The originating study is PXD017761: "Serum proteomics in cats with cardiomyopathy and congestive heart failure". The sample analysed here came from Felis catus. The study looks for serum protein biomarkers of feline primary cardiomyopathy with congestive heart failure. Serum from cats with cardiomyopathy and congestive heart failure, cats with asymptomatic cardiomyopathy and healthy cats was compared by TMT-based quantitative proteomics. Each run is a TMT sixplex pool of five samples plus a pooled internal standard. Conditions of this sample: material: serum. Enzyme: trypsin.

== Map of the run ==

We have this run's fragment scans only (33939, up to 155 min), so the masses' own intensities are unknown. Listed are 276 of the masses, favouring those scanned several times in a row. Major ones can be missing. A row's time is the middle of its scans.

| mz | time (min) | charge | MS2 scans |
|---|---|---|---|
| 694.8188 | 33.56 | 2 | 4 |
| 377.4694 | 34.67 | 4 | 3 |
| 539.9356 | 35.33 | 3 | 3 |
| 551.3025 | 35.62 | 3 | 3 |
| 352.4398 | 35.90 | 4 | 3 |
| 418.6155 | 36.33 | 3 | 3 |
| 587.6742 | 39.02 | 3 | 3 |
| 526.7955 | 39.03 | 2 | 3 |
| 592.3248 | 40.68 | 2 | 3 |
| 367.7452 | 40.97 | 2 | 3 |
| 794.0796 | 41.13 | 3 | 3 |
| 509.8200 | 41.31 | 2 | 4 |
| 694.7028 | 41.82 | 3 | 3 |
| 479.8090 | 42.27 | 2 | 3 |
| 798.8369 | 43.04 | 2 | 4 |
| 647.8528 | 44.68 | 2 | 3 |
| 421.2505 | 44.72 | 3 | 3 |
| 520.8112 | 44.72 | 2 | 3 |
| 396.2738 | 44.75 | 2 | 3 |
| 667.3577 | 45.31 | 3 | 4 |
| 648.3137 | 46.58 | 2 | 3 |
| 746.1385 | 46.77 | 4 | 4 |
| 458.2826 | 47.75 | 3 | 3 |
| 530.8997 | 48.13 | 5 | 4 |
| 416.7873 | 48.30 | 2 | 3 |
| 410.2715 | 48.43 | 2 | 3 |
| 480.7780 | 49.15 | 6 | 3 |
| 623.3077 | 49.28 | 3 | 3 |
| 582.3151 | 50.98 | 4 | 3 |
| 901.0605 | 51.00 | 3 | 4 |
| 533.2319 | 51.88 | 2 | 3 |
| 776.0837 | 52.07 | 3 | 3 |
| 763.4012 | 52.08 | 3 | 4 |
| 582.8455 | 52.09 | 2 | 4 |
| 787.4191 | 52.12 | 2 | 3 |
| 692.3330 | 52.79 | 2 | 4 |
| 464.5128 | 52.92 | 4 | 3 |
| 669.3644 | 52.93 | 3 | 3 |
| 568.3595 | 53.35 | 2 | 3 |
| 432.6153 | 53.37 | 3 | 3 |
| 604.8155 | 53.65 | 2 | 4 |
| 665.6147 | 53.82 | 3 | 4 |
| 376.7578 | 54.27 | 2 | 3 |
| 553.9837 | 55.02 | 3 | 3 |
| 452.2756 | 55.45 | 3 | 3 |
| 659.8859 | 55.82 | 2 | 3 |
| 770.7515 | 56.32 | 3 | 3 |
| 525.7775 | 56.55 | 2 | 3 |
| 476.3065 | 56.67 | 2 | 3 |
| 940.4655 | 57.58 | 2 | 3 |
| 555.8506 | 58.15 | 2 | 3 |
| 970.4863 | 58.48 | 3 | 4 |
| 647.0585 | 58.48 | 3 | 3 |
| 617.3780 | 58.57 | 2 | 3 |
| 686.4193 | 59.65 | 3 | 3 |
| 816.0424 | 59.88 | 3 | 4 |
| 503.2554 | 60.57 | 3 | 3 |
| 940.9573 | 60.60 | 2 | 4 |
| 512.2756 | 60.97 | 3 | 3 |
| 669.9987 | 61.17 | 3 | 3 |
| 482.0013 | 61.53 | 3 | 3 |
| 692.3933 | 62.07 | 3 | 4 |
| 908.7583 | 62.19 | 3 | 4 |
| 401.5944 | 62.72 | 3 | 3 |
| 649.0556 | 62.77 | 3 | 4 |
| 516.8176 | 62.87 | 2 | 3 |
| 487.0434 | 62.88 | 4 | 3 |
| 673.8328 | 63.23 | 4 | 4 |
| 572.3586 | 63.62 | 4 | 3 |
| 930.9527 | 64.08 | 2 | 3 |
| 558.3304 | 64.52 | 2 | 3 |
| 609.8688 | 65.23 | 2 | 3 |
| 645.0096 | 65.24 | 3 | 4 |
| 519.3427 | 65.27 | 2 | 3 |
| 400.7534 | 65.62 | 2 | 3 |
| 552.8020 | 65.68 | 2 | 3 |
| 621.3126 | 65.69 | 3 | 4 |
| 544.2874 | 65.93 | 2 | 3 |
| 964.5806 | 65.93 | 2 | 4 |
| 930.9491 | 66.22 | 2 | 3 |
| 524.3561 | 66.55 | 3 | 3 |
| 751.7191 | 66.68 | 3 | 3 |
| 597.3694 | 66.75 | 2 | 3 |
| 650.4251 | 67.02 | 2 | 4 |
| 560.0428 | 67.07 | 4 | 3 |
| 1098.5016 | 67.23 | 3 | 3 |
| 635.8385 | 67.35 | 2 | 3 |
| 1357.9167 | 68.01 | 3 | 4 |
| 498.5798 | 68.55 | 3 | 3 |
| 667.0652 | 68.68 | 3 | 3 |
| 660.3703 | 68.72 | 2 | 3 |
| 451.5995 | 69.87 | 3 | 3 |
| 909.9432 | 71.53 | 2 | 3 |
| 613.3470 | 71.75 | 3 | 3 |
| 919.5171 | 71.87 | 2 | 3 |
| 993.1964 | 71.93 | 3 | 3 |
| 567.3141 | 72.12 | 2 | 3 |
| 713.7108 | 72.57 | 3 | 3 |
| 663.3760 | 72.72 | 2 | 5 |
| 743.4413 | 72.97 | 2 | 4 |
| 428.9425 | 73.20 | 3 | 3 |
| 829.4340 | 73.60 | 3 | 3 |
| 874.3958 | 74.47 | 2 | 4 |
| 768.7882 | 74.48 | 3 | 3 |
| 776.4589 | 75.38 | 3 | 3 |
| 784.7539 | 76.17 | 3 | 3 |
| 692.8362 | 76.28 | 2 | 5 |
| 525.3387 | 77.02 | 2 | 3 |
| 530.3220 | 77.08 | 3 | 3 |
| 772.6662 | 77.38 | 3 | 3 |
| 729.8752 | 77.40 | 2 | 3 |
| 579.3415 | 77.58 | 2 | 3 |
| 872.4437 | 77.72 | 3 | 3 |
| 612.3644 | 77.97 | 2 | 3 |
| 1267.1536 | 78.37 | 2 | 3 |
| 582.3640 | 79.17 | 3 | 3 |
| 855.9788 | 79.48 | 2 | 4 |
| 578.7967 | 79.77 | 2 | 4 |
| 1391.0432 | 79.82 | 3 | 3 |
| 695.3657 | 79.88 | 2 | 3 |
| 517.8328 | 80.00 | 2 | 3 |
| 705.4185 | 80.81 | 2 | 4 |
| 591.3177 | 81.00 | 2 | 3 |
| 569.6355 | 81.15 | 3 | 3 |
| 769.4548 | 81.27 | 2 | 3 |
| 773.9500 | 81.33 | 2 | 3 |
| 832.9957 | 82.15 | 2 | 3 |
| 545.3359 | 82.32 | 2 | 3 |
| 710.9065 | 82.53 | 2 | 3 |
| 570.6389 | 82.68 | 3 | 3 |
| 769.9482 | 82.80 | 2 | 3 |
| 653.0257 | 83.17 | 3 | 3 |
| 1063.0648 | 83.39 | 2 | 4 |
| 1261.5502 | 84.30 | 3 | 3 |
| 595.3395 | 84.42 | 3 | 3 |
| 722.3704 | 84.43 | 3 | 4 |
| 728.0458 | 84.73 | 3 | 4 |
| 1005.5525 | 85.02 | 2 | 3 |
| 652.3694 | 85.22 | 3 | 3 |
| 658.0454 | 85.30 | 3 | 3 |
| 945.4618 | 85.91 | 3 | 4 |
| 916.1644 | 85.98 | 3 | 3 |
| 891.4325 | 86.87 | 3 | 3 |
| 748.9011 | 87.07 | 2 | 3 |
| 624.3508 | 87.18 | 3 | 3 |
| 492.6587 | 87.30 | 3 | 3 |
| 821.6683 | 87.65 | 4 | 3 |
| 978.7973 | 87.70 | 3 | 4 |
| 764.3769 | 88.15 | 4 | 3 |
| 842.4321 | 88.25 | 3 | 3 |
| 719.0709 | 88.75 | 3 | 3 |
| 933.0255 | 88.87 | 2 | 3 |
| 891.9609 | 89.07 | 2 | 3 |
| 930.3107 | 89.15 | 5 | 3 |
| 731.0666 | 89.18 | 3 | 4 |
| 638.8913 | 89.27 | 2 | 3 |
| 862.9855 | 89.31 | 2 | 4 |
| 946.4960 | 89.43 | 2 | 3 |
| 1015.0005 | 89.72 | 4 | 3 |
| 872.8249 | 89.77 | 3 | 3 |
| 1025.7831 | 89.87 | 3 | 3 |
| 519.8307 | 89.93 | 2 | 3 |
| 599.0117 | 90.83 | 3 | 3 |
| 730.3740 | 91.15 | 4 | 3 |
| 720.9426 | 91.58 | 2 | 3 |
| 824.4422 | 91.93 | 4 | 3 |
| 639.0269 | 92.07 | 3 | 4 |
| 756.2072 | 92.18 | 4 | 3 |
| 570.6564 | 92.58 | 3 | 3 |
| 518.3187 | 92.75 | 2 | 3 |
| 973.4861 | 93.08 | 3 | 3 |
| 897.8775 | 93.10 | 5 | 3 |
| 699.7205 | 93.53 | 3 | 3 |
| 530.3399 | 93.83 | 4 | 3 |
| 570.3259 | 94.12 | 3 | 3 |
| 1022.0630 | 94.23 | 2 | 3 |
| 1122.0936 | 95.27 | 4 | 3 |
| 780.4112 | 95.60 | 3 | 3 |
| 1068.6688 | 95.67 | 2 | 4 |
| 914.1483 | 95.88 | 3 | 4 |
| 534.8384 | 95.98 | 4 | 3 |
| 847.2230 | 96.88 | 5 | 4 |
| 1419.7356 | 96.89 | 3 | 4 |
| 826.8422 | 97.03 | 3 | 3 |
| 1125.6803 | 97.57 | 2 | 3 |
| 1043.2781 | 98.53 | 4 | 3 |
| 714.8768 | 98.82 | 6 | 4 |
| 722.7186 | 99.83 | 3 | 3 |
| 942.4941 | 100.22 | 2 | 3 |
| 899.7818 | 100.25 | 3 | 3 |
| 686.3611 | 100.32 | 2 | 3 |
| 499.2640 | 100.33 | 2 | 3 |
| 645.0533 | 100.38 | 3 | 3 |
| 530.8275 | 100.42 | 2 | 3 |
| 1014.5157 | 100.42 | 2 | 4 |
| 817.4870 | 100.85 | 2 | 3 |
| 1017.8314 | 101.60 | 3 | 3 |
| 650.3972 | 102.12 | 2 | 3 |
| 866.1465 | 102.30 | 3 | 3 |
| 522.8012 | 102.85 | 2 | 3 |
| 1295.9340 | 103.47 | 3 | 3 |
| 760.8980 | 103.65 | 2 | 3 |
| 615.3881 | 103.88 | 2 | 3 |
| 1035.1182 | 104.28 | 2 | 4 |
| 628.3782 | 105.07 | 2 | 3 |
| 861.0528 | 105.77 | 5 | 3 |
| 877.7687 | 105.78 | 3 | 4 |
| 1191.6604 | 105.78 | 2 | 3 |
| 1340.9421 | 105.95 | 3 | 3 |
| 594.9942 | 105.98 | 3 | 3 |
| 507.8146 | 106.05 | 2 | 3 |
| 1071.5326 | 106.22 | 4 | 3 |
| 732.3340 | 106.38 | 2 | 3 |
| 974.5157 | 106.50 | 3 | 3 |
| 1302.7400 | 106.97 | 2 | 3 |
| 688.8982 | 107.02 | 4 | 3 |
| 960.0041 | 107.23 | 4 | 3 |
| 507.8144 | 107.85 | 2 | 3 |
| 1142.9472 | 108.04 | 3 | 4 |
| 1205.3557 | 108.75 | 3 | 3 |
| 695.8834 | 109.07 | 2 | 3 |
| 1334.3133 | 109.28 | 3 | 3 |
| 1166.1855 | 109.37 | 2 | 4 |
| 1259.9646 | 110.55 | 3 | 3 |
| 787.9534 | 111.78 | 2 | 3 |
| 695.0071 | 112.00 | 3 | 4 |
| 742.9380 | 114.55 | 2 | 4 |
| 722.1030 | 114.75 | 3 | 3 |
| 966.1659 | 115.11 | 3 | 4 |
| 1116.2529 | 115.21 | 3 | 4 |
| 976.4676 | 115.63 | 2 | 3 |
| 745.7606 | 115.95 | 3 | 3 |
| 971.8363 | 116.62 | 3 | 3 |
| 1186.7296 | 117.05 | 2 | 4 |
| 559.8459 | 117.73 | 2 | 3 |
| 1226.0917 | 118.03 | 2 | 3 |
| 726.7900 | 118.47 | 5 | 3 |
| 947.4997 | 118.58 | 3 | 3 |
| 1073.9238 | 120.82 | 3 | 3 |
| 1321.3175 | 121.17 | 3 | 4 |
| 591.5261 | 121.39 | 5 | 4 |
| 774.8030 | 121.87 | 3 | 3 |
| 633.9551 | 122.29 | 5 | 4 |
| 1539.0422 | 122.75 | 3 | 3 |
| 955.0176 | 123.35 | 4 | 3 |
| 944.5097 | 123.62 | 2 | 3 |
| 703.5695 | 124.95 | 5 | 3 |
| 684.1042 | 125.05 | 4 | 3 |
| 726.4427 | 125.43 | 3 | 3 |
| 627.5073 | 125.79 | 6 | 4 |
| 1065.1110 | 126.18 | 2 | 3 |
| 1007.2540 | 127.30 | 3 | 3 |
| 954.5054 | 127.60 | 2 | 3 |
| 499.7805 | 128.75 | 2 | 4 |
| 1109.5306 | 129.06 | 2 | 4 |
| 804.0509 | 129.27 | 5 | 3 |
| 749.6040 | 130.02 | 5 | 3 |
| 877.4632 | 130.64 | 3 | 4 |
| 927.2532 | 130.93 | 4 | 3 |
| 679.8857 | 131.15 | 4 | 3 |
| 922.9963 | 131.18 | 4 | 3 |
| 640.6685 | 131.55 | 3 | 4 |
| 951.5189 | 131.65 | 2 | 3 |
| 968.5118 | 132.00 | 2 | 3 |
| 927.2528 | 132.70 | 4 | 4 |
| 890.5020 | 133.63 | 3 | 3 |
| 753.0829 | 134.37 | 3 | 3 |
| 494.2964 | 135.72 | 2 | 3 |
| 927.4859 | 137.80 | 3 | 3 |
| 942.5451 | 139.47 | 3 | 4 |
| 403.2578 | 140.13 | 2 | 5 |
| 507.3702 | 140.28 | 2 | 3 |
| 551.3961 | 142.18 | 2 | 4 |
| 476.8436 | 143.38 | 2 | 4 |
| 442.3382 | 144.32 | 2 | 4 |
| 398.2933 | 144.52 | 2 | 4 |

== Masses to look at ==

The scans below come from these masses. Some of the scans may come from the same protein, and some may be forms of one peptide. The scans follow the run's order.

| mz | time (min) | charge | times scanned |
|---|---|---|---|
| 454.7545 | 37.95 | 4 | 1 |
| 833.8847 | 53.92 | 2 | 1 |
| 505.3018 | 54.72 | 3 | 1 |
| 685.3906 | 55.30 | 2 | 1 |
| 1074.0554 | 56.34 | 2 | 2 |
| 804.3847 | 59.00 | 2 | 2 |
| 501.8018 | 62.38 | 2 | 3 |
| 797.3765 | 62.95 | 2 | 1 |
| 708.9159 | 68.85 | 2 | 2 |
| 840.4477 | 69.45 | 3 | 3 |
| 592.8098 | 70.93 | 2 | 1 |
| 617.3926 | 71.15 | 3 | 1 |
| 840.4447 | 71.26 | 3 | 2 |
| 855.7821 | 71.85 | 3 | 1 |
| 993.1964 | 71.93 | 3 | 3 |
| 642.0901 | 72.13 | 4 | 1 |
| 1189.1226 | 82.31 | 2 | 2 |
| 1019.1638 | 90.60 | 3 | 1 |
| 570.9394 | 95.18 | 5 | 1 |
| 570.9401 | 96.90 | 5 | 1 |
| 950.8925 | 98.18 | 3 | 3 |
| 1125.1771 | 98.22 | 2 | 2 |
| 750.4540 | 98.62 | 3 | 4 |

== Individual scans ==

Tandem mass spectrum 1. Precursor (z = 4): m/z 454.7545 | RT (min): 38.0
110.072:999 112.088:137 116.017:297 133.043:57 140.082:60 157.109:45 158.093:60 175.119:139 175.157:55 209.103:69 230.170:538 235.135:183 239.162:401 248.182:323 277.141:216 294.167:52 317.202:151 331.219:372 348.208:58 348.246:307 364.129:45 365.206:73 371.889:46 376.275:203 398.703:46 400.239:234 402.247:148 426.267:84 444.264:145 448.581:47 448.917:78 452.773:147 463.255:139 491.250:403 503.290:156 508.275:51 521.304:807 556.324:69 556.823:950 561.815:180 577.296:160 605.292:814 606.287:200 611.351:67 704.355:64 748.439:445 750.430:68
Proposed peptides: {"(+229.16)-TC(+57.02)NVAHRPSSTK(+229.16)": "firm"}
From: a variant or close relative of Ig-like domain-containing protein (A0ABI7Y1J8)
Annotated peaks:
immonium H 110.072
immonium R-NH3 112.088
immonium C(cam) 133.043
int AH 209.103
tag ion 230.170
y2++ 239.162
int HR 294.167
b1+ 331.219
int AHR 365.206
y1+ 376.275
y6-NH3++ 444.264
y6++ 452.773
a2+ 463.255
b2+ 491.250
y7++ 521.304
y8++ 556.823
a3+ 577.296
b3+ 605.292
b4+ 704.355
y5+ 748.439

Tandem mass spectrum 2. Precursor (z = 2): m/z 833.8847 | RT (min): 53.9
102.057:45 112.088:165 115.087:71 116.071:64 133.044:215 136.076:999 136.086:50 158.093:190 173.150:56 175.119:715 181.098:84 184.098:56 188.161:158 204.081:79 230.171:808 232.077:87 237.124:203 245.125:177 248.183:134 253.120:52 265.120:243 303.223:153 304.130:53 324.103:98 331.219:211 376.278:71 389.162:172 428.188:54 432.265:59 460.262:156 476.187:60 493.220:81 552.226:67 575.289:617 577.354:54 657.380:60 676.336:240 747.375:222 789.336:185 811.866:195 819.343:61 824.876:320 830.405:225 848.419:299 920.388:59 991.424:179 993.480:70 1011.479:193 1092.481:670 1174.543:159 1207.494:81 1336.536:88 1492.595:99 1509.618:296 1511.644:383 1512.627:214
Proposed peptides: {"(+229.16)-TEDTATYYCTNR": "firm"}
From: a variant or close relative of Ig-like domain-containing protein (A0ABI7Y1J8)
Annotated peaks:
immonium E 102.057
immonium R-NH3 112.088
immonium Y 136.076
y1-NH3+ 158.093
y1+ 175.119
tag ion 230.171
int TY-CO 237.124
int TY 265.120
a1+ 303.223
b1+ 331.219
a2+ 432.265
b2+ 460.262
y4-NH3+ 476.187
y4+ 493.220
b3+ 575.289
b4+ 676.336
b5+ 747.375
y6+ 819.343
parent-H2O++ 824.876
b6-H2O+ 830.405
b6+ 848.419
y7+ 920.388
y8+ 991.424
b7-H2O+ 993.480
b7+ 1011.479
y9+ 1092.481
b8+ 1174.543
y10+ 1207.494
y11+ 1336.536

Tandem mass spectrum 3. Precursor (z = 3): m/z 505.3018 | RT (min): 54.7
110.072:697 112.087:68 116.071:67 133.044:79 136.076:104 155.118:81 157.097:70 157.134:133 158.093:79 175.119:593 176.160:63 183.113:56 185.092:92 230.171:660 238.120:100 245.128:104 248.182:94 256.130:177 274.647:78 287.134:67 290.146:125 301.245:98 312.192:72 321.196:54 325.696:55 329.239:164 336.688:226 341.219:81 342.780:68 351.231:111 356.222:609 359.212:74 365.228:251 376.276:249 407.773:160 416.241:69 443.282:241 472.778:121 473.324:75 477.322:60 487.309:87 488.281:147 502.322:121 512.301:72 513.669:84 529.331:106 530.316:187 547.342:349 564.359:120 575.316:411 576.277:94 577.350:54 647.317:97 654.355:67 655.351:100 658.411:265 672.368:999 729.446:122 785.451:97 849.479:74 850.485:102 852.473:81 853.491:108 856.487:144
Proposed peptides: {"VNSK(+229.16)ALPSAIER": "firm"}
From: a variant or close relative of Ig-like domain-containing protein (A0ABI7Y1J8)
Annotated peaks:
immonium R-NH3 112.087
int PS-CO 157.097
y1-NH3+ 158.093
y1+ 175.119
int PS 185.092
tag ion 230.171
int PSA-H2O 238.120
int PSA 256.130
y2-NH3+ 287.134
b4-NH3++ 321.196
y6++ 336.688
b5-H2O++ 356.222
b5++ 365.228
y4+ 488.281
y5+ 575.316
y6-H2O+ 654.355
b4+ 658.411
y6+ 672.368
b5+ 729.446
y7+ 785.451
y8+ 856.487

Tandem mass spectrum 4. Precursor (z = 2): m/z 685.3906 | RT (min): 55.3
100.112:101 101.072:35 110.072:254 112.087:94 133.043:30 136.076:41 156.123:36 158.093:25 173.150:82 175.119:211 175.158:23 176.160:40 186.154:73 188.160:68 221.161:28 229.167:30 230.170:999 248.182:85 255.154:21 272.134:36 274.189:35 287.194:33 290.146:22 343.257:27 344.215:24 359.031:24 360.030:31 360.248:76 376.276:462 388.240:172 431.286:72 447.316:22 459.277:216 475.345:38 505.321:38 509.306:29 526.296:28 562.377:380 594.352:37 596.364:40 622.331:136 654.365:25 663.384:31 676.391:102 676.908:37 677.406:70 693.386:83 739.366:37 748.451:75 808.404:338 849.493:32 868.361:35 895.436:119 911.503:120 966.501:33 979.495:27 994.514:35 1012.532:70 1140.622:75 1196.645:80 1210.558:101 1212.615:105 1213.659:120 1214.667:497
Proposed peptides: {"(+229.16)-IDYADSVK(+229.16) isolated at M+1": "good"}
From: a variant or close relative of Ig-like domain-containing protein (A0ABI7Y1J8)
Annotated peaks:
immonium Y 136.076
tag ion 230.170
b1+ 343.257
y1+ 376.276
y2+ 475.345
y3+ 562.377
y4+ 677.406
y5+ 748.451
y6+ 911.503

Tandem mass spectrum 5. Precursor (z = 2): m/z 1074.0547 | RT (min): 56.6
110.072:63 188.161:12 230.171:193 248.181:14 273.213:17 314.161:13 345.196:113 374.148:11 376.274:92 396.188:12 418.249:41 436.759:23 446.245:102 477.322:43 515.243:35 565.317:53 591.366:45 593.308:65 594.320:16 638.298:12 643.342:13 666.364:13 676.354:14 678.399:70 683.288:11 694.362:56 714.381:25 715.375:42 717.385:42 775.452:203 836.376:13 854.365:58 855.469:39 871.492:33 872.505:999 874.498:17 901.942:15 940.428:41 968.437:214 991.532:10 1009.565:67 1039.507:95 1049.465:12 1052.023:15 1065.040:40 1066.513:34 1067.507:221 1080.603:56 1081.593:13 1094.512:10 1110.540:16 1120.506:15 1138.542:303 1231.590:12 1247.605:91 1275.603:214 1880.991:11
Proposed peptides: {"(+229.16)-DTFTC(+57.02)NVAHPPSNTK(+229.16)": "firm"}
From: a variant or close relative of Ig-like domain-containing protein (A0ABI7Y1J8)
Annotated peaks:
immonium H 110.072
tag ion 230.171
b1+ 345.196
int C(+57.02)NV 374.148
y1+ 376.274
int PPSN 396.188
a2+ 418.249
b2+ 446.245
y2+ 477.322
a3+ 565.317
y3+ 591.366
b3+ 593.308
b9++ 638.298
a4+ 666.364
b4-H2O+ 676.354
y4+ 678.399
b4+ 694.362
y5+ 775.452
b5-H2O+ 836.376
y6-NH3+ 855.469
y6+ 872.505
b6+ 968.437
y7+ 1009.565
a7+ 1039.507
parent-H2O++ 1065.040
b7+ 1067.507
y8+ 1080.603
a8+ 1110.540
b8+ 1138.542
a9+ 1247.605
b9+ 1275.603

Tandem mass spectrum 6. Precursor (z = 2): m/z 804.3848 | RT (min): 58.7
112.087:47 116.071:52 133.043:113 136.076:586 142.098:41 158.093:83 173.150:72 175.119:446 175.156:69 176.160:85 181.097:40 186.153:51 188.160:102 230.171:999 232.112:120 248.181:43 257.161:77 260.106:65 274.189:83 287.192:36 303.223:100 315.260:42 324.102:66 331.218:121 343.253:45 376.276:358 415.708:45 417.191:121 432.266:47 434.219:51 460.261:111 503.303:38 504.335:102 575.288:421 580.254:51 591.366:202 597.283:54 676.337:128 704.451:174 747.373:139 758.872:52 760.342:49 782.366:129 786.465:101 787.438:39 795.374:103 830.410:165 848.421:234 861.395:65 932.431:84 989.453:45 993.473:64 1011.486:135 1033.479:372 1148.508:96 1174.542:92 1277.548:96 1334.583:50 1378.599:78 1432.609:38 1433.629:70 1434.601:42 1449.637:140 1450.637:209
Proposed peptides: {"(+229.16)-TEDTATYYC(+57.02)VR": "firm"}
From: a variant or close relative of Ig-like domain-containing protein (A0ABI7Y1J8)
Annotated peaks:
immonium R-NH3 112.087
immonium C(cam) 133.043
immonium Y 136.076
y1-NH3+ 158.093
y1+ 175.119
tag ion 230.171
int C(+57.02)V-CO 232.112
y2-NH3+ 257.161
int C(+57.02)V 260.106
y2+ 274.189
a1+ 303.223
int YC(+57.02) 324.102
b1+ 331.218
y3-NH3+ 417.191
a2+ 432.266
y3+ 434.219
b2+ 460.261
b3+ 575.288
y4-NH3+ 580.254
y4+ 597.283
b4+ 676.337
b5+ 747.373
y5+ 760.342
parent-H2O++ 795.374
b6-H2O+ 830.410
b6+ 848.421
y6+ 861.395
y7+ 932.431
b7-H2O+ 993.473
b7+ 1011.486
y8+ 1033.479
y9+ 1148.508
b8+ 1174.542
y10+ 1277.548
b9+ 1334.583

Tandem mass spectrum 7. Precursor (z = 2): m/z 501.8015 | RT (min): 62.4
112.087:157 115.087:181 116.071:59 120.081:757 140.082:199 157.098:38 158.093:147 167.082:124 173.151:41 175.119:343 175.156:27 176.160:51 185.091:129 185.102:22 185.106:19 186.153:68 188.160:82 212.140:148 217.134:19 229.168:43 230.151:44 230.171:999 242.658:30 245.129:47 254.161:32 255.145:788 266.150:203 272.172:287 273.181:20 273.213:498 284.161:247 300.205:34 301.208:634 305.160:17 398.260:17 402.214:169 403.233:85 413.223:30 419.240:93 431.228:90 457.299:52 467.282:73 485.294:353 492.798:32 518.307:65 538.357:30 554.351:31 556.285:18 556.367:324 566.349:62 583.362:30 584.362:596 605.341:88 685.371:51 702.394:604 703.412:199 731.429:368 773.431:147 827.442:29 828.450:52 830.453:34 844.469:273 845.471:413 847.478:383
Proposed peptides: {"(+229.16)-APSVFPR": "firm"}
From: a variant or close relative of Ig-like domain-containing protein (A0ABI7Y1J8)
Annotated peaks:
immonium R-NH3 112.087
immonium F 120.081
int PS-CO 157.098
y1-NH3+ 158.093
int PS-H2O 167.082
y1+ 175.119
int PS 185.091
int FP-CO 217.134
tag ion 230.171
int FP 245.129
y2-H2O+ 254.161
y2-NH3+ 255.145
int PSV-H2O 266.150
y2+ 272.172
a1+ 273.213
int PSV 284.161
b1+ 301.208
b2+ 398.260
y3-NH3+ 402.214
y3+ 419.240
int PSVF 431.228
a3+ 457.299
b3-H2O+ 467.282
b3+ 485.294
parent-H2O++ 492.798
y4+ 518.307
a4+ 556.367
b4-H2O+ 566.349
b4+ 584.362
y5+ 605.341
y6-NH3+ 685.371
y6+ 702.394
b5+ 731.429

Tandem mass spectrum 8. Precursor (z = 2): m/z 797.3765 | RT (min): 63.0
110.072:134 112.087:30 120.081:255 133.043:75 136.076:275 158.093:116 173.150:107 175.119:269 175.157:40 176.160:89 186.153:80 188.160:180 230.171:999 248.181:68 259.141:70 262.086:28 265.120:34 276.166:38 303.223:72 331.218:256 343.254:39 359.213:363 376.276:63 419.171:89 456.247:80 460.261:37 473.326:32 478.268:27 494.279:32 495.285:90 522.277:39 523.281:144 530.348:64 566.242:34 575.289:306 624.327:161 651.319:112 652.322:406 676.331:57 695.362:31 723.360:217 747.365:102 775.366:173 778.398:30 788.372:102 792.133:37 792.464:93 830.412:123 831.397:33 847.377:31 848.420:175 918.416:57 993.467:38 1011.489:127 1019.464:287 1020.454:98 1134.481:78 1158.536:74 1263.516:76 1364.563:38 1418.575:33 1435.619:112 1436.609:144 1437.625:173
Proposed peptides: {"(+229.16)-TEDTGTYYC(+57.02)VR": "firm"}
From: a variant or close relative of Ig-like domain-containing protein (A0ABI7Y1J8)
Annotated peaks:
immonium R-NH3 112.087
immonium C(cam) 133.043
immonium Y 136.076
y1-NH3+ 158.093
y1+ 175.119
tag ion 230.171
a1+ 303.223
b1+ 331.218
b2+ 460.261
b3+ 575.289
b4+ 676.331
parent-H2O++ 788.372
y7+ 918.416
y8+ 1019.464
y9+ 1134.481
y10+ 1263.516

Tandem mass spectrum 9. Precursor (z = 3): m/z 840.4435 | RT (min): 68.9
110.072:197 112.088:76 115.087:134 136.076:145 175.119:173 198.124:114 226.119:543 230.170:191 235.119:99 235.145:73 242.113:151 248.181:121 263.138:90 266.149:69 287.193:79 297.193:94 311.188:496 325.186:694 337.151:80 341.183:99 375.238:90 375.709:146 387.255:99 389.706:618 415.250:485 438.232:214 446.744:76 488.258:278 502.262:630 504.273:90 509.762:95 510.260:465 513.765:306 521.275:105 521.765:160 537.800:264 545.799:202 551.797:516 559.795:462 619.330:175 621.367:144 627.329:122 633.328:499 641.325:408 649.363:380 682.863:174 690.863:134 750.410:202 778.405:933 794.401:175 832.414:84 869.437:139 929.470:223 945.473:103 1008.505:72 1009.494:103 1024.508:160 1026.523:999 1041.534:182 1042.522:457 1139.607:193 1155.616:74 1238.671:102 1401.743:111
Proposed peptides: unassigned

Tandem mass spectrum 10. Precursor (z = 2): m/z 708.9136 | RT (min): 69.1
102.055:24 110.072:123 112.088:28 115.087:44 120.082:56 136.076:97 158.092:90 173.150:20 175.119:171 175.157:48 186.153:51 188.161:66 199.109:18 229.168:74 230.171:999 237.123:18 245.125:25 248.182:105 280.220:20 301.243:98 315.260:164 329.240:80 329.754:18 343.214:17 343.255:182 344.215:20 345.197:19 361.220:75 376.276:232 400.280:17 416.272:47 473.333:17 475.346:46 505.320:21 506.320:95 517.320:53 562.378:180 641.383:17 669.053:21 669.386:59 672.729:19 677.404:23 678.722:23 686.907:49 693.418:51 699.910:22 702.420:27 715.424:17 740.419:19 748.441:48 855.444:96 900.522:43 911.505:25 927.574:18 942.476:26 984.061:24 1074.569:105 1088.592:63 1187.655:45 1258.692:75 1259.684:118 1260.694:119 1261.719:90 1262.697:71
Proposed peptides: {"(+229.16)-IYYADSVK(+229.16)": "firm"}
From: a variant or close relative of Ig-like domain-containing protein (A0ABI7Y1J8)
Annotated peaks:
immonium Y 136.076
tag ion 230.171
a1+ 315.260
b1+ 343.255
y1+ 376.276
y2+ 475.346
b2+ 506.320
y3+ 562.378
a3+ 641.383
b3+ 669.386
y4+ 677.404
parent-H2O++ 699.910
b4+ 740.419
y5+ 748.441
b5+ 855.444
y6+ 911.505
b6+ 942.476
y7+ 1074.569

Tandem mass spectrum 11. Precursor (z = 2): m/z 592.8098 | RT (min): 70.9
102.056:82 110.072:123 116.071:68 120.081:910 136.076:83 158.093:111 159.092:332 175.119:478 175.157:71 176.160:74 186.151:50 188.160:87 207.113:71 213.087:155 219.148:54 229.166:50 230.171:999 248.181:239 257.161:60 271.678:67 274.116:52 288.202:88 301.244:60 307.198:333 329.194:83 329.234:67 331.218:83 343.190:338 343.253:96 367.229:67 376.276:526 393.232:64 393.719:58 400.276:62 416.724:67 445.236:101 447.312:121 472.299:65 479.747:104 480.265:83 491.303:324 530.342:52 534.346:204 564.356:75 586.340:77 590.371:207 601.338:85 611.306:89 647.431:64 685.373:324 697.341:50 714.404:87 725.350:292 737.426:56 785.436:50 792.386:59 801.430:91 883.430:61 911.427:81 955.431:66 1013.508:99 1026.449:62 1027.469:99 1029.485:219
Proposed peptides: {"(+229.16)-YSMNWVR": "firm"}
From: a variant or close relative of Ig-like domain-containing protein (A0ABI7Y1J8)
Annotated peaks:
immonium Y 136.076
y1-NH3+ 158.093
immonium W 159.092
y1+ 175.119
tag ion 230.171
y2-NH3+ 257.161
b1+ 393.232
b2+ 480.265
b3+ 611.306
b4+ 725.350
y6+ 792.386
a5+ 883.430
b5+ 911.427

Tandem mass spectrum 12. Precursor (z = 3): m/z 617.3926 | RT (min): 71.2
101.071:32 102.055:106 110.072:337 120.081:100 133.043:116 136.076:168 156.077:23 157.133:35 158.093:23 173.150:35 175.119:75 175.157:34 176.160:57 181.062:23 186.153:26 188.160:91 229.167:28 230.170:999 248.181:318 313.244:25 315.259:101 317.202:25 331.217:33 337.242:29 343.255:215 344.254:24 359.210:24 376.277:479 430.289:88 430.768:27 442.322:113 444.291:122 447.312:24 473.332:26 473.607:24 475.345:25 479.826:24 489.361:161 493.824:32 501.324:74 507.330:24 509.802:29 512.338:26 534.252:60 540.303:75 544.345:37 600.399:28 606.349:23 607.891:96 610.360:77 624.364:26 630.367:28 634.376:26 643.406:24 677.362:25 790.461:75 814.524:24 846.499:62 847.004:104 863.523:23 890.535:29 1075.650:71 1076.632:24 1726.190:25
Proposed peptides: {"(+229.16)-NK(+229.16)VSVTC(+57.02)LIK(+229.16) isolated at M+1": "firm"}
From: a variant or close relative of Ig-like domain-containing protein (A0ABI7Y1J8)
Annotated peaks:
immonium C(cam) 133.043
tag ion 230.170
y1+ 376.277
b4++ 444.291
y2+ 489.361
b5++ 493.824
b6++ 544.345
b7++ 624.364
y5-NH3+ 846.499
y5+ 863.523

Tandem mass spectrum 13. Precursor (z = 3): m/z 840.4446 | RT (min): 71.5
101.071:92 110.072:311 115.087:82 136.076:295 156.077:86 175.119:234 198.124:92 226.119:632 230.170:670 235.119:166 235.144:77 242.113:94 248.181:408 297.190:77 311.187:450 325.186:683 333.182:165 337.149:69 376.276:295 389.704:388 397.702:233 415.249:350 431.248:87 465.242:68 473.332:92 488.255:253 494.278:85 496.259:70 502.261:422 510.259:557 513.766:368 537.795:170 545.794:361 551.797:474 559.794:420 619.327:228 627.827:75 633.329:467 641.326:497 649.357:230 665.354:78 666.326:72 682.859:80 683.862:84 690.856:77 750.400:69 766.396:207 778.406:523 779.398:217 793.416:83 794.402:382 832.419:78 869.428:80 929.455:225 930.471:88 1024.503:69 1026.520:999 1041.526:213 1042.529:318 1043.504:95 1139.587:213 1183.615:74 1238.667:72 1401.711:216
Proposed peptides: {"(+229.16)-GQPHEP(+15.99)QVYVLPPAQEELSR": "tentative", "(+229.16)-GQPH(+15.99)EPQVYVLPPAQEELSR": "speculative", "(+229.16)-GQP(+15.99)HEPQVYVLPPAQEELSR": "speculative"}
Too few site-determining ions to place the modification firmly.
From: a variant or close relative of Ig-like domain-containing protein (A0ABI7Y1J8), if the peptide is right
Annotated peaks under the best match:
immonium Q 101.071
immonium H 110.072
immonium Y 136.076
y1+ 175.119
int QP-CO 198.124
int QP 226.119
tag ion 230.170
int PH 235.119
int P(+15.99)Q 242.113
b4++ 325.186
b5++ 389.704
b2+ 415.249
y8++ 465.242
b7++ 510.259
y9++ 513.766
b8++ 559.794
y5+ 633.329
b9++ 641.326
b4+ 649.357
b10++ 690.856
b5+ 778.406
y7+ 832.419
y8+ 929.455
y9+ 1026.520
y10+ 1139.587
y11+ 1238.667
y12+ 1401.711

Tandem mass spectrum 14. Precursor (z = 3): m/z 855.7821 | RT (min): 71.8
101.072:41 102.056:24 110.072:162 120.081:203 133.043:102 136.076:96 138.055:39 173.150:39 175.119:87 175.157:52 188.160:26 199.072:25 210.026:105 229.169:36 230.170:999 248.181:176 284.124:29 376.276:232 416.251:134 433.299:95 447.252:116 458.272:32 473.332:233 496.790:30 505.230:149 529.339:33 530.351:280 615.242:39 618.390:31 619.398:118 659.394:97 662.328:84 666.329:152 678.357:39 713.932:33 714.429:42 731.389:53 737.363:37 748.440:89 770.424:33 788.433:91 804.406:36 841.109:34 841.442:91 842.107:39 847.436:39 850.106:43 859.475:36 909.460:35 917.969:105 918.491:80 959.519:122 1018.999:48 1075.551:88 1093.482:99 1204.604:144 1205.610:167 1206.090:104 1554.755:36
Proposed peptides: {"(+229.16)-WLSDTFTC(+57.02)NVAHRPSSTK(+229.16)": "good"}
From: a variant or close relative of Ig-like domain-containing protein (A0ABI7Y1J8)
Annotated peaks:
immonium H 110.072
immonium F 120.081
immonium C(cam) 133.043
tag ion 230.170
y1+ 376.276
b1+ 416.251
b2+ 529.339
b4+ 731.389
y5+ 748.440
parent-NH3+++ 850.106
b13++ 909.460
y14++ 917.969
y16++ 1018.999
y17++ 1075.551

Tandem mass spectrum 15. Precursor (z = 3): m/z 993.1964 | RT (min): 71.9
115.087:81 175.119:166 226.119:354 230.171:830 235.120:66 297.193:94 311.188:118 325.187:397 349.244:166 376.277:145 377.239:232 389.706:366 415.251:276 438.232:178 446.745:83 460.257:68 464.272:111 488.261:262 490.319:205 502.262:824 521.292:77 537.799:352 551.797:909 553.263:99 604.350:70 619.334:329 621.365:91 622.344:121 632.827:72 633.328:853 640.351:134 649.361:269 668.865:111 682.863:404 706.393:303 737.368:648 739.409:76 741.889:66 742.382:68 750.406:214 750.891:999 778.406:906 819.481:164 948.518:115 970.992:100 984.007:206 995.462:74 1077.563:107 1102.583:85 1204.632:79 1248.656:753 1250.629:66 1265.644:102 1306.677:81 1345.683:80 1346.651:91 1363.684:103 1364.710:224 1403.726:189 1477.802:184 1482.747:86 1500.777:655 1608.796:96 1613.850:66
Proposed peptides: {"(+229.16)-GQPHEPQVYVLPPTQEELSENK(+229.16)": "firm"}
From: a variant or close relative of Ig-like domain-containing protein (A0ABI7Y1J8)
Annotated peaks:
int QP 226.119
tag ion 230.171
int PH 235.120
b4++ 325.187
y1+ 376.277
b5++ 389.706
b2+ 415.251
b6++ 438.232
y2+ 490.319
b7++ 502.262
b8++ 551.797
int PPTQE 553.263
a4+ 621.365
b9++ 633.328
b4+ 649.361
b10++ 682.863
y4+ 706.393
b11++ 739.409
y11-H2O++ 741.889
y11-NH3++ 742.382
a5+ 750.406
y11++ 750.891
b5+ 778.406
y5+ 819.481
y6+ 948.518
y7+ 1077.563
b8+ 1102.583
b9+ 1265.644
y9+ 1306.677
b10+ 1364.710
y10+ 1403.726
b11+ 1477.802
y11+ 1500.777
y12+ 1613.850

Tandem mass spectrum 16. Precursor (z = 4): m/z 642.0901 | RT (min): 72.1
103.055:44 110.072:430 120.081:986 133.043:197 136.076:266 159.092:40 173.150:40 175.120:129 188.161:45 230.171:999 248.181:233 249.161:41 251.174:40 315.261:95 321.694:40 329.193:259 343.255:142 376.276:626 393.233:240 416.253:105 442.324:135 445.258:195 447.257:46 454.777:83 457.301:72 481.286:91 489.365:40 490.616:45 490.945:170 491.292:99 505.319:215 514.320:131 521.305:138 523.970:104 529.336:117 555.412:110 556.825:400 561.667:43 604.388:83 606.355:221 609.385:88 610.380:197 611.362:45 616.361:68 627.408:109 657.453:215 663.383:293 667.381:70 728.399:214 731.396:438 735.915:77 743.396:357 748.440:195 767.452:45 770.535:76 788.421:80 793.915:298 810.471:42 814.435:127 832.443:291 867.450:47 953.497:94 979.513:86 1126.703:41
The same neutral mass as scan 14, at another charge and at about the same time. The peaks in common include scan 14's b1+, b2+, b4+, y1+ and y5+.
Proposed peptides: {"(+229.16)-WLSDTFTC(+57.02)NVAHRPSSTK(+229.16)": "firm"}
From: a variant or close relative of Ig-like domain-containing protein (A0ABI7Y1J8)
Annotated peaks:
immonium H 110.072
immonium F 120.081
immonium C(cam) 133.043
immonium W 159.092
tag ion 230.171
y1+ 376.276
b1+ 416.253
y7++ 521.305
b2+ 529.336
y8++ 556.825
y9++ 606.355
b3+ 616.361
y10++ 663.383
b4+ 731.396
y11++ 743.396
y5+ 748.440
y12++ 793.915
b5-H2O+ 814.435
b5+ 832.443
y13++ 867.450
b6+ 979.513

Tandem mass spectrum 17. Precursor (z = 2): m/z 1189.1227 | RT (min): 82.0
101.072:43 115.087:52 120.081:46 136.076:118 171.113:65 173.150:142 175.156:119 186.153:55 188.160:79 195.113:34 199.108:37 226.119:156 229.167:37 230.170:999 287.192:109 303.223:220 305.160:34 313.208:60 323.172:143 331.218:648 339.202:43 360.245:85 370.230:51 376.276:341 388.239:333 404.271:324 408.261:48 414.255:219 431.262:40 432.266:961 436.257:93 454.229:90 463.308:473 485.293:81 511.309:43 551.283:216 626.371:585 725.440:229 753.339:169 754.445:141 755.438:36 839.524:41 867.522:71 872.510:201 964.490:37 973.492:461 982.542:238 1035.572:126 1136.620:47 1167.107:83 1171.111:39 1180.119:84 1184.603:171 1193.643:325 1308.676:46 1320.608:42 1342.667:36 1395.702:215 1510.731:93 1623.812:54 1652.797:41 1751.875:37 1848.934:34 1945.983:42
Proposed peptides: {"(+229.16)-TTPPQLDSDGTYFVYSK(+229.16)": "firm"}
From: a variant or close relative of Ig-like domain-containing protein (A0ABI7Y1J8)
Annotated peaks:
immonium Q 101.072
immonium F 120.081
immonium Y 136.076
int TP-CO 171.113
int PP 195.113
int TP 199.108
int PQ 226.119
tag ion 230.170
a1+ 303.223
int PPQ 323.172
b1+ 331.218
int PQL 339.202
y1+ 376.276
a2+ 404.271
b2-H2O+ 414.255
b2+ 432.266
int PPQL 436.257
int PQLD 454.229
y2+ 463.308
b3-H2O+ 511.309
int PPQLD 551.283
b4+ 626.371
y4+ 725.440
a6+ 839.524
b6+ 867.522
y5+ 872.510
y15-H2O++ 964.490
y15++ 973.492
b7+ 982.542
y6+ 1035.572
y7+ 1136.620
parent-H2O++ 1180.119
b9+ 1184.603
y8+ 1193.643
y9+ 1308.676
b11+ 1342.667
y10+ 1395.702
y11+ 1510.731
y12+ 1623.812
b13+ 1652.797
b14+ 1751.875
y14+ 1848.934
y15+ 1945.983

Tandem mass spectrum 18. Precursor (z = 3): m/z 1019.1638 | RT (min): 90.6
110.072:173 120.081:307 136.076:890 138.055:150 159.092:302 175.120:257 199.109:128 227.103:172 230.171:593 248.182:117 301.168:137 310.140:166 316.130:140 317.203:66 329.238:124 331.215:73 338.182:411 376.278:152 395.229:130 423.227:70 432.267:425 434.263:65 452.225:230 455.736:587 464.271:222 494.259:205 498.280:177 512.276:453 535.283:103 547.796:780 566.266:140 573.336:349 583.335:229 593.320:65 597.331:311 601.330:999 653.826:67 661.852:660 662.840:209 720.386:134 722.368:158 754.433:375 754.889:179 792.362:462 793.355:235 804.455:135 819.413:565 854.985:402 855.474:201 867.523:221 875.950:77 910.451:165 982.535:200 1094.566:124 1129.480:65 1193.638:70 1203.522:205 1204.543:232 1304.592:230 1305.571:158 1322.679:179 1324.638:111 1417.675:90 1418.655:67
Proposed peptides: {"(+229.16)-SFHPPDIAVEWEITGQPEPENNYR isolated at M+1": "fair", "(+229.16)-SFHPPDIAVEWEITGQ(+0.98)PEPENNYR": "speculative"}
The 1 Da shift has two readings: isotope or deamidation.
From: a variant or close relative of Ig-like domain-containing protein (A0ABI7Y1J8)
Annotated peaks under the best match:
immonium H 110.072
immonium F 120.081
immonium Y 136.076
immonium W 159.092
y1+ 175.120
int PE-CO 199.109
int PE 227.103
tag ion 230.171
b3++ 301.168
int PPD 310.140
int EW 316.130
b1+ 317.203
y2+ 338.182
y3+ 452.225
b6++ 455.736
b2+ 464.271
int PPDIA 494.259
b7++ 512.276
b8++ 547.796
y4+ 566.266
a3+ 573.336
b9++ 597.331
b3+ 601.330
b10++ 661.852
b11++ 754.889
y6+ 792.362
b12++ 819.413
b13++ 875.950
b6+ 910.451
b8+ 1094.566
y9-NH3+ 1129.480
b9+ 1193.638
y10+ 1203.522
y11+ 1304.592
b10+ 1322.679
y12+ 1417.675

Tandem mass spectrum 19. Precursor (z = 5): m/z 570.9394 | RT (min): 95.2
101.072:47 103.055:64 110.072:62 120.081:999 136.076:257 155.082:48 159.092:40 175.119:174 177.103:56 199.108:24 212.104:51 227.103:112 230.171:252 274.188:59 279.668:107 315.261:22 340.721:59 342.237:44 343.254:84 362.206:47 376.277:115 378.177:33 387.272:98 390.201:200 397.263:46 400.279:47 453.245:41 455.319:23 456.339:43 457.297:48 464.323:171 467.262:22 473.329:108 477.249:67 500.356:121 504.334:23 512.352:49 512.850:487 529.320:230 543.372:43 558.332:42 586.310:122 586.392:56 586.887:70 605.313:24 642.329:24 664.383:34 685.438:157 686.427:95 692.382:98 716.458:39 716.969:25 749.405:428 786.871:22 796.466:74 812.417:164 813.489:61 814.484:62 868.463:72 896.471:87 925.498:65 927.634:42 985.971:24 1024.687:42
Proposed peptides: {"(+229.16)-C(+57.02)PVPEIPGGPSVFIFPPK(+229.16)PK(+229.16)": "good"}
From: a variant or close relative of Ig-like domain-containing protein (A0ABI7Y1J8)
Annotated peaks:
immonium F 120.081
int PG 155.082
int PE-CO 199.108
int PGG 212.104
int PE 227.103
tag ion 230.171
y5+++ 342.237
a1+ 362.206
y1+ 376.277
b1+ 390.201
y2-H2O+ 455.319
y4++ 464.323
y2+ 473.329
y5-NH3++ 504.334
y5++ 512.850
a3+ 558.332
y6++ 586.392
y8++ 716.458
b5+ 812.417
b6+ 925.498
y4+ 927.634
y5+ 1024.687
Probable second peptide in the scan: (+229.16)-LGEYGFQNALLVR (3+, m/z 570.33): y1+ 175.119, y2+ 274.188, y3+ 387.272, b2+ 400.279, y4+ 500.356, b3+ 529.320, y6+ 685.438, b4+ 692.382, b5+ 749.405, y7+ 813.489, b6+ 896.471

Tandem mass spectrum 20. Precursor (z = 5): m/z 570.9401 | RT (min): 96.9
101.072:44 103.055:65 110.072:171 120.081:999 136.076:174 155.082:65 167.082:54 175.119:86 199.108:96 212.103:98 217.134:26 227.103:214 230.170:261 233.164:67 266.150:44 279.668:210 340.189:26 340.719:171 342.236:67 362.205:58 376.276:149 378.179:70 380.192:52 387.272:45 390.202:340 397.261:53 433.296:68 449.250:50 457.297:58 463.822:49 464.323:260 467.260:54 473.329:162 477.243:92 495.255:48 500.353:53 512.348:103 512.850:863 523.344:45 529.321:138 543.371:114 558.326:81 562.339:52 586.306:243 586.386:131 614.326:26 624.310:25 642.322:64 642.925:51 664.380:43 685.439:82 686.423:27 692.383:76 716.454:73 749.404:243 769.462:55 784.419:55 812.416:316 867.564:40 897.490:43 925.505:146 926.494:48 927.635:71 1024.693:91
The same precursor as scan 19, but 2 min later. The peaks in common include scan 19's y2+, y4+, y4++, y5+, y5++, y5+++, y6++ and y8++.
Proposed peptides: {"(+229.16)-C(+57.02)PVPEIPGGPSVFIFPPK(+229.16)PK(+229.16)": "firm"}
From: a variant or close relative of Ig-like domain-containing protein (A0ABI7Y1J8)
Annotated peaks:
immonium F 120.081
int PG 155.082
int PE-CO 199.108
int PGG 212.103
int PE 227.103
tag ion 230.170
int PEI 340.189
y5+++ 342.236
a1+ 362.205
y1+ 376.276
b1+ 390.202
y4++ 464.323
y2+ 473.329
int PGGPSV 495.255
y5++ 512.850
a3+ 558.326
y6++ 586.386
y7++ 642.925
y8++ 716.454
a5+ 784.419
b5+ 812.416
b6+ 925.505
y4+ 927.635
y5+ 1024.693

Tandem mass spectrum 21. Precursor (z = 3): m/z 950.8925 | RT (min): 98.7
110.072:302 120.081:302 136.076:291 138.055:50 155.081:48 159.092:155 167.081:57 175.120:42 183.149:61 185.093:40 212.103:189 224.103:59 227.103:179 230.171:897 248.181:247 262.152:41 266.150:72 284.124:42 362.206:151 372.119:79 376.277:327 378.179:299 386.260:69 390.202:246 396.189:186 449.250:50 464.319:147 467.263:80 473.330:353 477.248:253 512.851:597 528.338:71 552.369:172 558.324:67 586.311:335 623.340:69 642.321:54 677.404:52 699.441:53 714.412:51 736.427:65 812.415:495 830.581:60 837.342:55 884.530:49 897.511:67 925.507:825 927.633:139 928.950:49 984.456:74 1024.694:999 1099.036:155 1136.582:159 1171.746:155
Same neutral mass as scan 19, at another charge, but 4 min later. The peaks in common include scan 19's b5+, b6+, y1+, y2+, y4+, y4++, y5+ and y5++.
Proposed peptides: {"(+229.16)-C(+57.02)PVPEIPGGPSVFIFPPK(+229.16)PK(+229.16)": "firm"}
From: a variant or close relative of Ig-like domain-containing protein (A0ABI7Y1J8)
Annotated peaks:
immonium F 120.081
int PG 155.081
int PS-H2O 167.081
int PS 185.093
int PGG 212.103
int PE 227.103
tag ion 230.171
a1+ 362.206
y1+ 376.277
b1+ 390.202
int PGGPS 396.189
y4++ 464.319
y2+ 473.330
y5++ 512.851
int PPK(+229.16) 552.369
a3+ 558.324
b3+ 586.311
int FPPK(+229.16) 699.441
b5+ 812.415
y3+ 830.581
b6+ 925.507
y4+ 927.633
y5+ 1024.694
b9+ 1136.582
y6+ 1171.746

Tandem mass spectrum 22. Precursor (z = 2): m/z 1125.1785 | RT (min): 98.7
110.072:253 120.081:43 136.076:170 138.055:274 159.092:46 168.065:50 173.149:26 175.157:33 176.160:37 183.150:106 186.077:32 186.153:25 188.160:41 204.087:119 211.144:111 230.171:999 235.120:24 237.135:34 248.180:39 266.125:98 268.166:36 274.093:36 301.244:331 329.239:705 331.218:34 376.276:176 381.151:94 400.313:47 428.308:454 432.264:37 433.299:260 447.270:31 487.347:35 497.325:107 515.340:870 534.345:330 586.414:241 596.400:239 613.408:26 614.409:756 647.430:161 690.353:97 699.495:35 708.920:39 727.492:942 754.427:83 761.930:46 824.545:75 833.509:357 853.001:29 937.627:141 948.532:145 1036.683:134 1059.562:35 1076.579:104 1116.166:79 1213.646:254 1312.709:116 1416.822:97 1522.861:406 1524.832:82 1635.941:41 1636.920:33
Proposed peptides: {"(+229.16)-VVSVLPIVHQDWLTGK(+229.16)": "firm"}
From: a variant or close relative of Ig-like domain-containing protein (A0ABI7Y1J8)
Annotated peaks:
immonium H 110.072
immonium W 159.092
int LP-CO 183.150
int LP 211.144
tag ion 230.171
int VH 237.135
int HQ 266.125
a1+ 301.244
b1+ 329.239
y1+ 376.276
int HQD 381.151
a2+ 400.313
b2+ 428.308
y2+ 433.299
int PIVH 447.270
a3+ 487.347
b3-H2O+ 497.325
b3+ 515.340
y3+ 534.345
a4+ 586.414
b4-H2O+ 596.400
b4+ 614.409
y4+ 647.430
int PIVHQD 690.353
a5+ 699.495
b11++ 708.920
b5+ 727.492
y11++ 761.930
b6+ 824.545
y5+ 833.509
b7+ 937.627
y6+ 948.532
y7-NH3+ 1059.562
parent-H2O++ 1116.166
y8+ 1213.646
y9+ 1312.709
y11+ 1522.861
y12+ 1635.941

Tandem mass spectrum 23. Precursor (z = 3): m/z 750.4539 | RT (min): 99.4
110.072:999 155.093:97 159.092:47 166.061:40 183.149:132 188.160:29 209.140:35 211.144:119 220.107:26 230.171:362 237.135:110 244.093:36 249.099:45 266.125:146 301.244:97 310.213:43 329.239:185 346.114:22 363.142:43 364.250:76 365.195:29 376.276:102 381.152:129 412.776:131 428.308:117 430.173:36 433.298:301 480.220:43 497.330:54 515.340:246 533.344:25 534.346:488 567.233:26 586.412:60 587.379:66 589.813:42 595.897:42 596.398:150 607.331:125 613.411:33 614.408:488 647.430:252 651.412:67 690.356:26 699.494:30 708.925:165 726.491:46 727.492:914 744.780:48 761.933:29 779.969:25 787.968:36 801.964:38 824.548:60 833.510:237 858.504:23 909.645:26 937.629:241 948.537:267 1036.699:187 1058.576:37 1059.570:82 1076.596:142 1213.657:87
The same neutral mass as scan 22, at another charge. Recurring here: scan 22's y1+, y2+, y3+, y4+, y5+, y6+, y8+ and y11++.
Proposed peptides: {"(+229.16)-VVSVLPIVHQDWLTGK(+229.16)": "firm"}
From: a variant or close relative of Ig-like domain-containing protein (A0ABI7Y1J8)
Annotated peaks:
immonium H 110.072
immonium W 159.092
int LP-CO 183.149
int VH-CO 209.140
int LP 211.144
tag ion 230.171
int VH 237.135
int QD 244.093
int HQ 266.125
a1+ 301.244
int VLP 310.213
b1+ 329.239
int VHQ 365.195
y1+ 376.276
int HQD 381.152
b2+ 428.308
int QDW 430.173
y2+ 433.298
int VHQD 480.220
b3-H2O+ 497.330
b3+ 515.340
y3+ 534.346
int HQDW 567.233
a4+ 586.412
b9++ 587.379
b4-H2O+ 596.398
y8++ 607.331
b4+ 614.408
y4+ 647.430
b10++ 651.412
int PIVHQD 690.356
a5+ 699.494
b11++ 708.925
b5+ 727.492
parent-NH3+++ 744.780
y11++ 761.933
b12++ 801.964
b6+ 824.548
y5+ 833.510
b13++ 858.504
b7+ 937.629
y6+ 948.537
b8+ 1036.699
y7-H2O+ 1058.576
y7-NH3+ 1059.570
y7+ 1076.596
y8+ 1213.657

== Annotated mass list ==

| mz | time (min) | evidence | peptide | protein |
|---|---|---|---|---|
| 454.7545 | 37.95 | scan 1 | (+229.16)-TC(+57.02)NVAHRPSSTK(+229.16) | a variant or close relative of Ig-like domain-containing protein (A0ABI7Y1J8) |
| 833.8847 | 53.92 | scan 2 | (+229.16)-TEDTATYYCTNR | a variant or close relative of Ig-like domain-containing protein (A0ABI7Y1J8) |
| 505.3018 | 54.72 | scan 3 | VNSK(+229.16)ALPSAIER | a variant or close relative of Ig-like domain-containing protein (A0ABI7Y1J8) |
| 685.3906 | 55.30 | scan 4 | (+229.16)-IDYADSVK(+229.16) isolated at M+1 | a variant or close relative of Ig-like domain-containing protein (A0ABI7Y1J8) |
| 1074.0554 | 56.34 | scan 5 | (+229.16)-DTFTC(+57.02)NVAHPPSNTK(+229.16) | a variant or close relative of Ig-like domain-containing protein (A0ABI7Y1J8) |
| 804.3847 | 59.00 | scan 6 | (+229.16)-TEDTATYYC(+57.02)VR | a variant or close relative of Ig-like domain-containing protein (A0ABI7Y1J8) |
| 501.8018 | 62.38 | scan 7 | (+229.16)-APSVFPR | a variant or close relative of Ig-like domain-containing protein (A0ABI7Y1J8) |
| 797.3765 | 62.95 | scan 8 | (+229.16)-TEDTGTYYC(+57.02)VR | a variant or close relative of Ig-like domain-containing protein (A0ABI7Y1J8) |
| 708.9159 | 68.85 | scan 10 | (+229.16)-IYYADSVK(+229.16) | a variant or close relative of Ig-like domain-containing protein (A0ABI7Y1J8) |
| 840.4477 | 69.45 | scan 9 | unassigned | - |
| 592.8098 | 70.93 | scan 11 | (+229.16)-YSMNWVR | a variant or close relative of Ig-like domain-containing protein (A0ABI7Y1J8) |
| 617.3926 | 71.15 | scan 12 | (+229.16)-NK(+229.16)VSVTC(+57.02)LIK(+229.16) isolated at M+1 | a variant or close relative of Ig-like domain-containing protein (A0ABI7Y1J8) |
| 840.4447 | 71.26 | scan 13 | (+229.16)-GQPHEP(+15.99)QVYVLPPAQEELSR (only a guess) | a variant or close relative of Ig-like domain-containing protein (A0ABI7Y1J8), if the peptide is right |
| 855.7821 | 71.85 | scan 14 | (+229.16)-WLSDTFTC(+57.02)NVAHRPSSTK(+229.16) | a variant or close relative of Ig-like domain-containing protein (A0ABI7Y1J8) |
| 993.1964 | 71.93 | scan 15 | (+229.16)-GQPHEPQVYVLPPTQEELSENK(+229.16) | a variant or close relative of Ig-like domain-containing protein (A0ABI7Y1J8) |
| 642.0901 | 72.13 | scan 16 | (+229.16)-WLSDTFTC(+57.02)NVAHRPSSTK(+229.16) | a variant or close relative of Ig-like domain-containing protein (A0ABI7Y1J8) |
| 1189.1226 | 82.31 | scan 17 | (+229.16)-TTPPQLDSDGTYFVYSK(+229.16) | a variant or close relative of Ig-like domain-containing protein (A0ABI7Y1J8) |
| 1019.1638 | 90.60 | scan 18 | (+229.16)-SFHPPDIAVEWEITGQPEPENNYR isolated at M+1 (uncertain) | a variant or close relative of Ig-like domain-containing protein (A0ABI7Y1J8) |
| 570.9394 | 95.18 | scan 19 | (+229.16)-C(+57.02)PVPEIPGGPSVFIFPPK(+229.16)PK(+229.16) | a variant or close relative of Ig-like domain-containing protein (A0ABI7Y1J8) |
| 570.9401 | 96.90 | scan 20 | (+229.16)-C(+57.02)PVPEIPGGPSVFIFPPK(+229.16)PK(+229.16) | a variant or close relative of Ig-like domain-containing protein (A0ABI7Y1J8) |
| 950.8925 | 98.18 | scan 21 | (+229.16)-C(+57.02)PVPEIPGGPSVFIFPPK(+229.16)PK(+229.16) | a variant or close relative of Ig-like domain-containing protein (A0ABI7Y1J8) |
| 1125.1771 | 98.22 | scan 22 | (+229.16)-VVSVLPIVHQDWLTGK(+229.16) | a variant or close relative of Ig-like domain-containing protein (A0ABI7Y1J8) |
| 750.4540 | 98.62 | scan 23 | (+229.16)-VVSVLPIVHQDWLTGK(+229.16) | a variant or close relative of Ig-like domain-containing protein (A0ABI7Y1J8) |

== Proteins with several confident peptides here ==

- Scans 1, 2, 3, 4, 5, 6, 7, 8, 10, 11, 12, 14, 15, 16, 17, 18, 19, 20, 21, 22 and 23: 17 peptides of Ig-like domain-containing protein (A0ABI7Y1J8) or of its close relatives. Scan 13 may belong here too.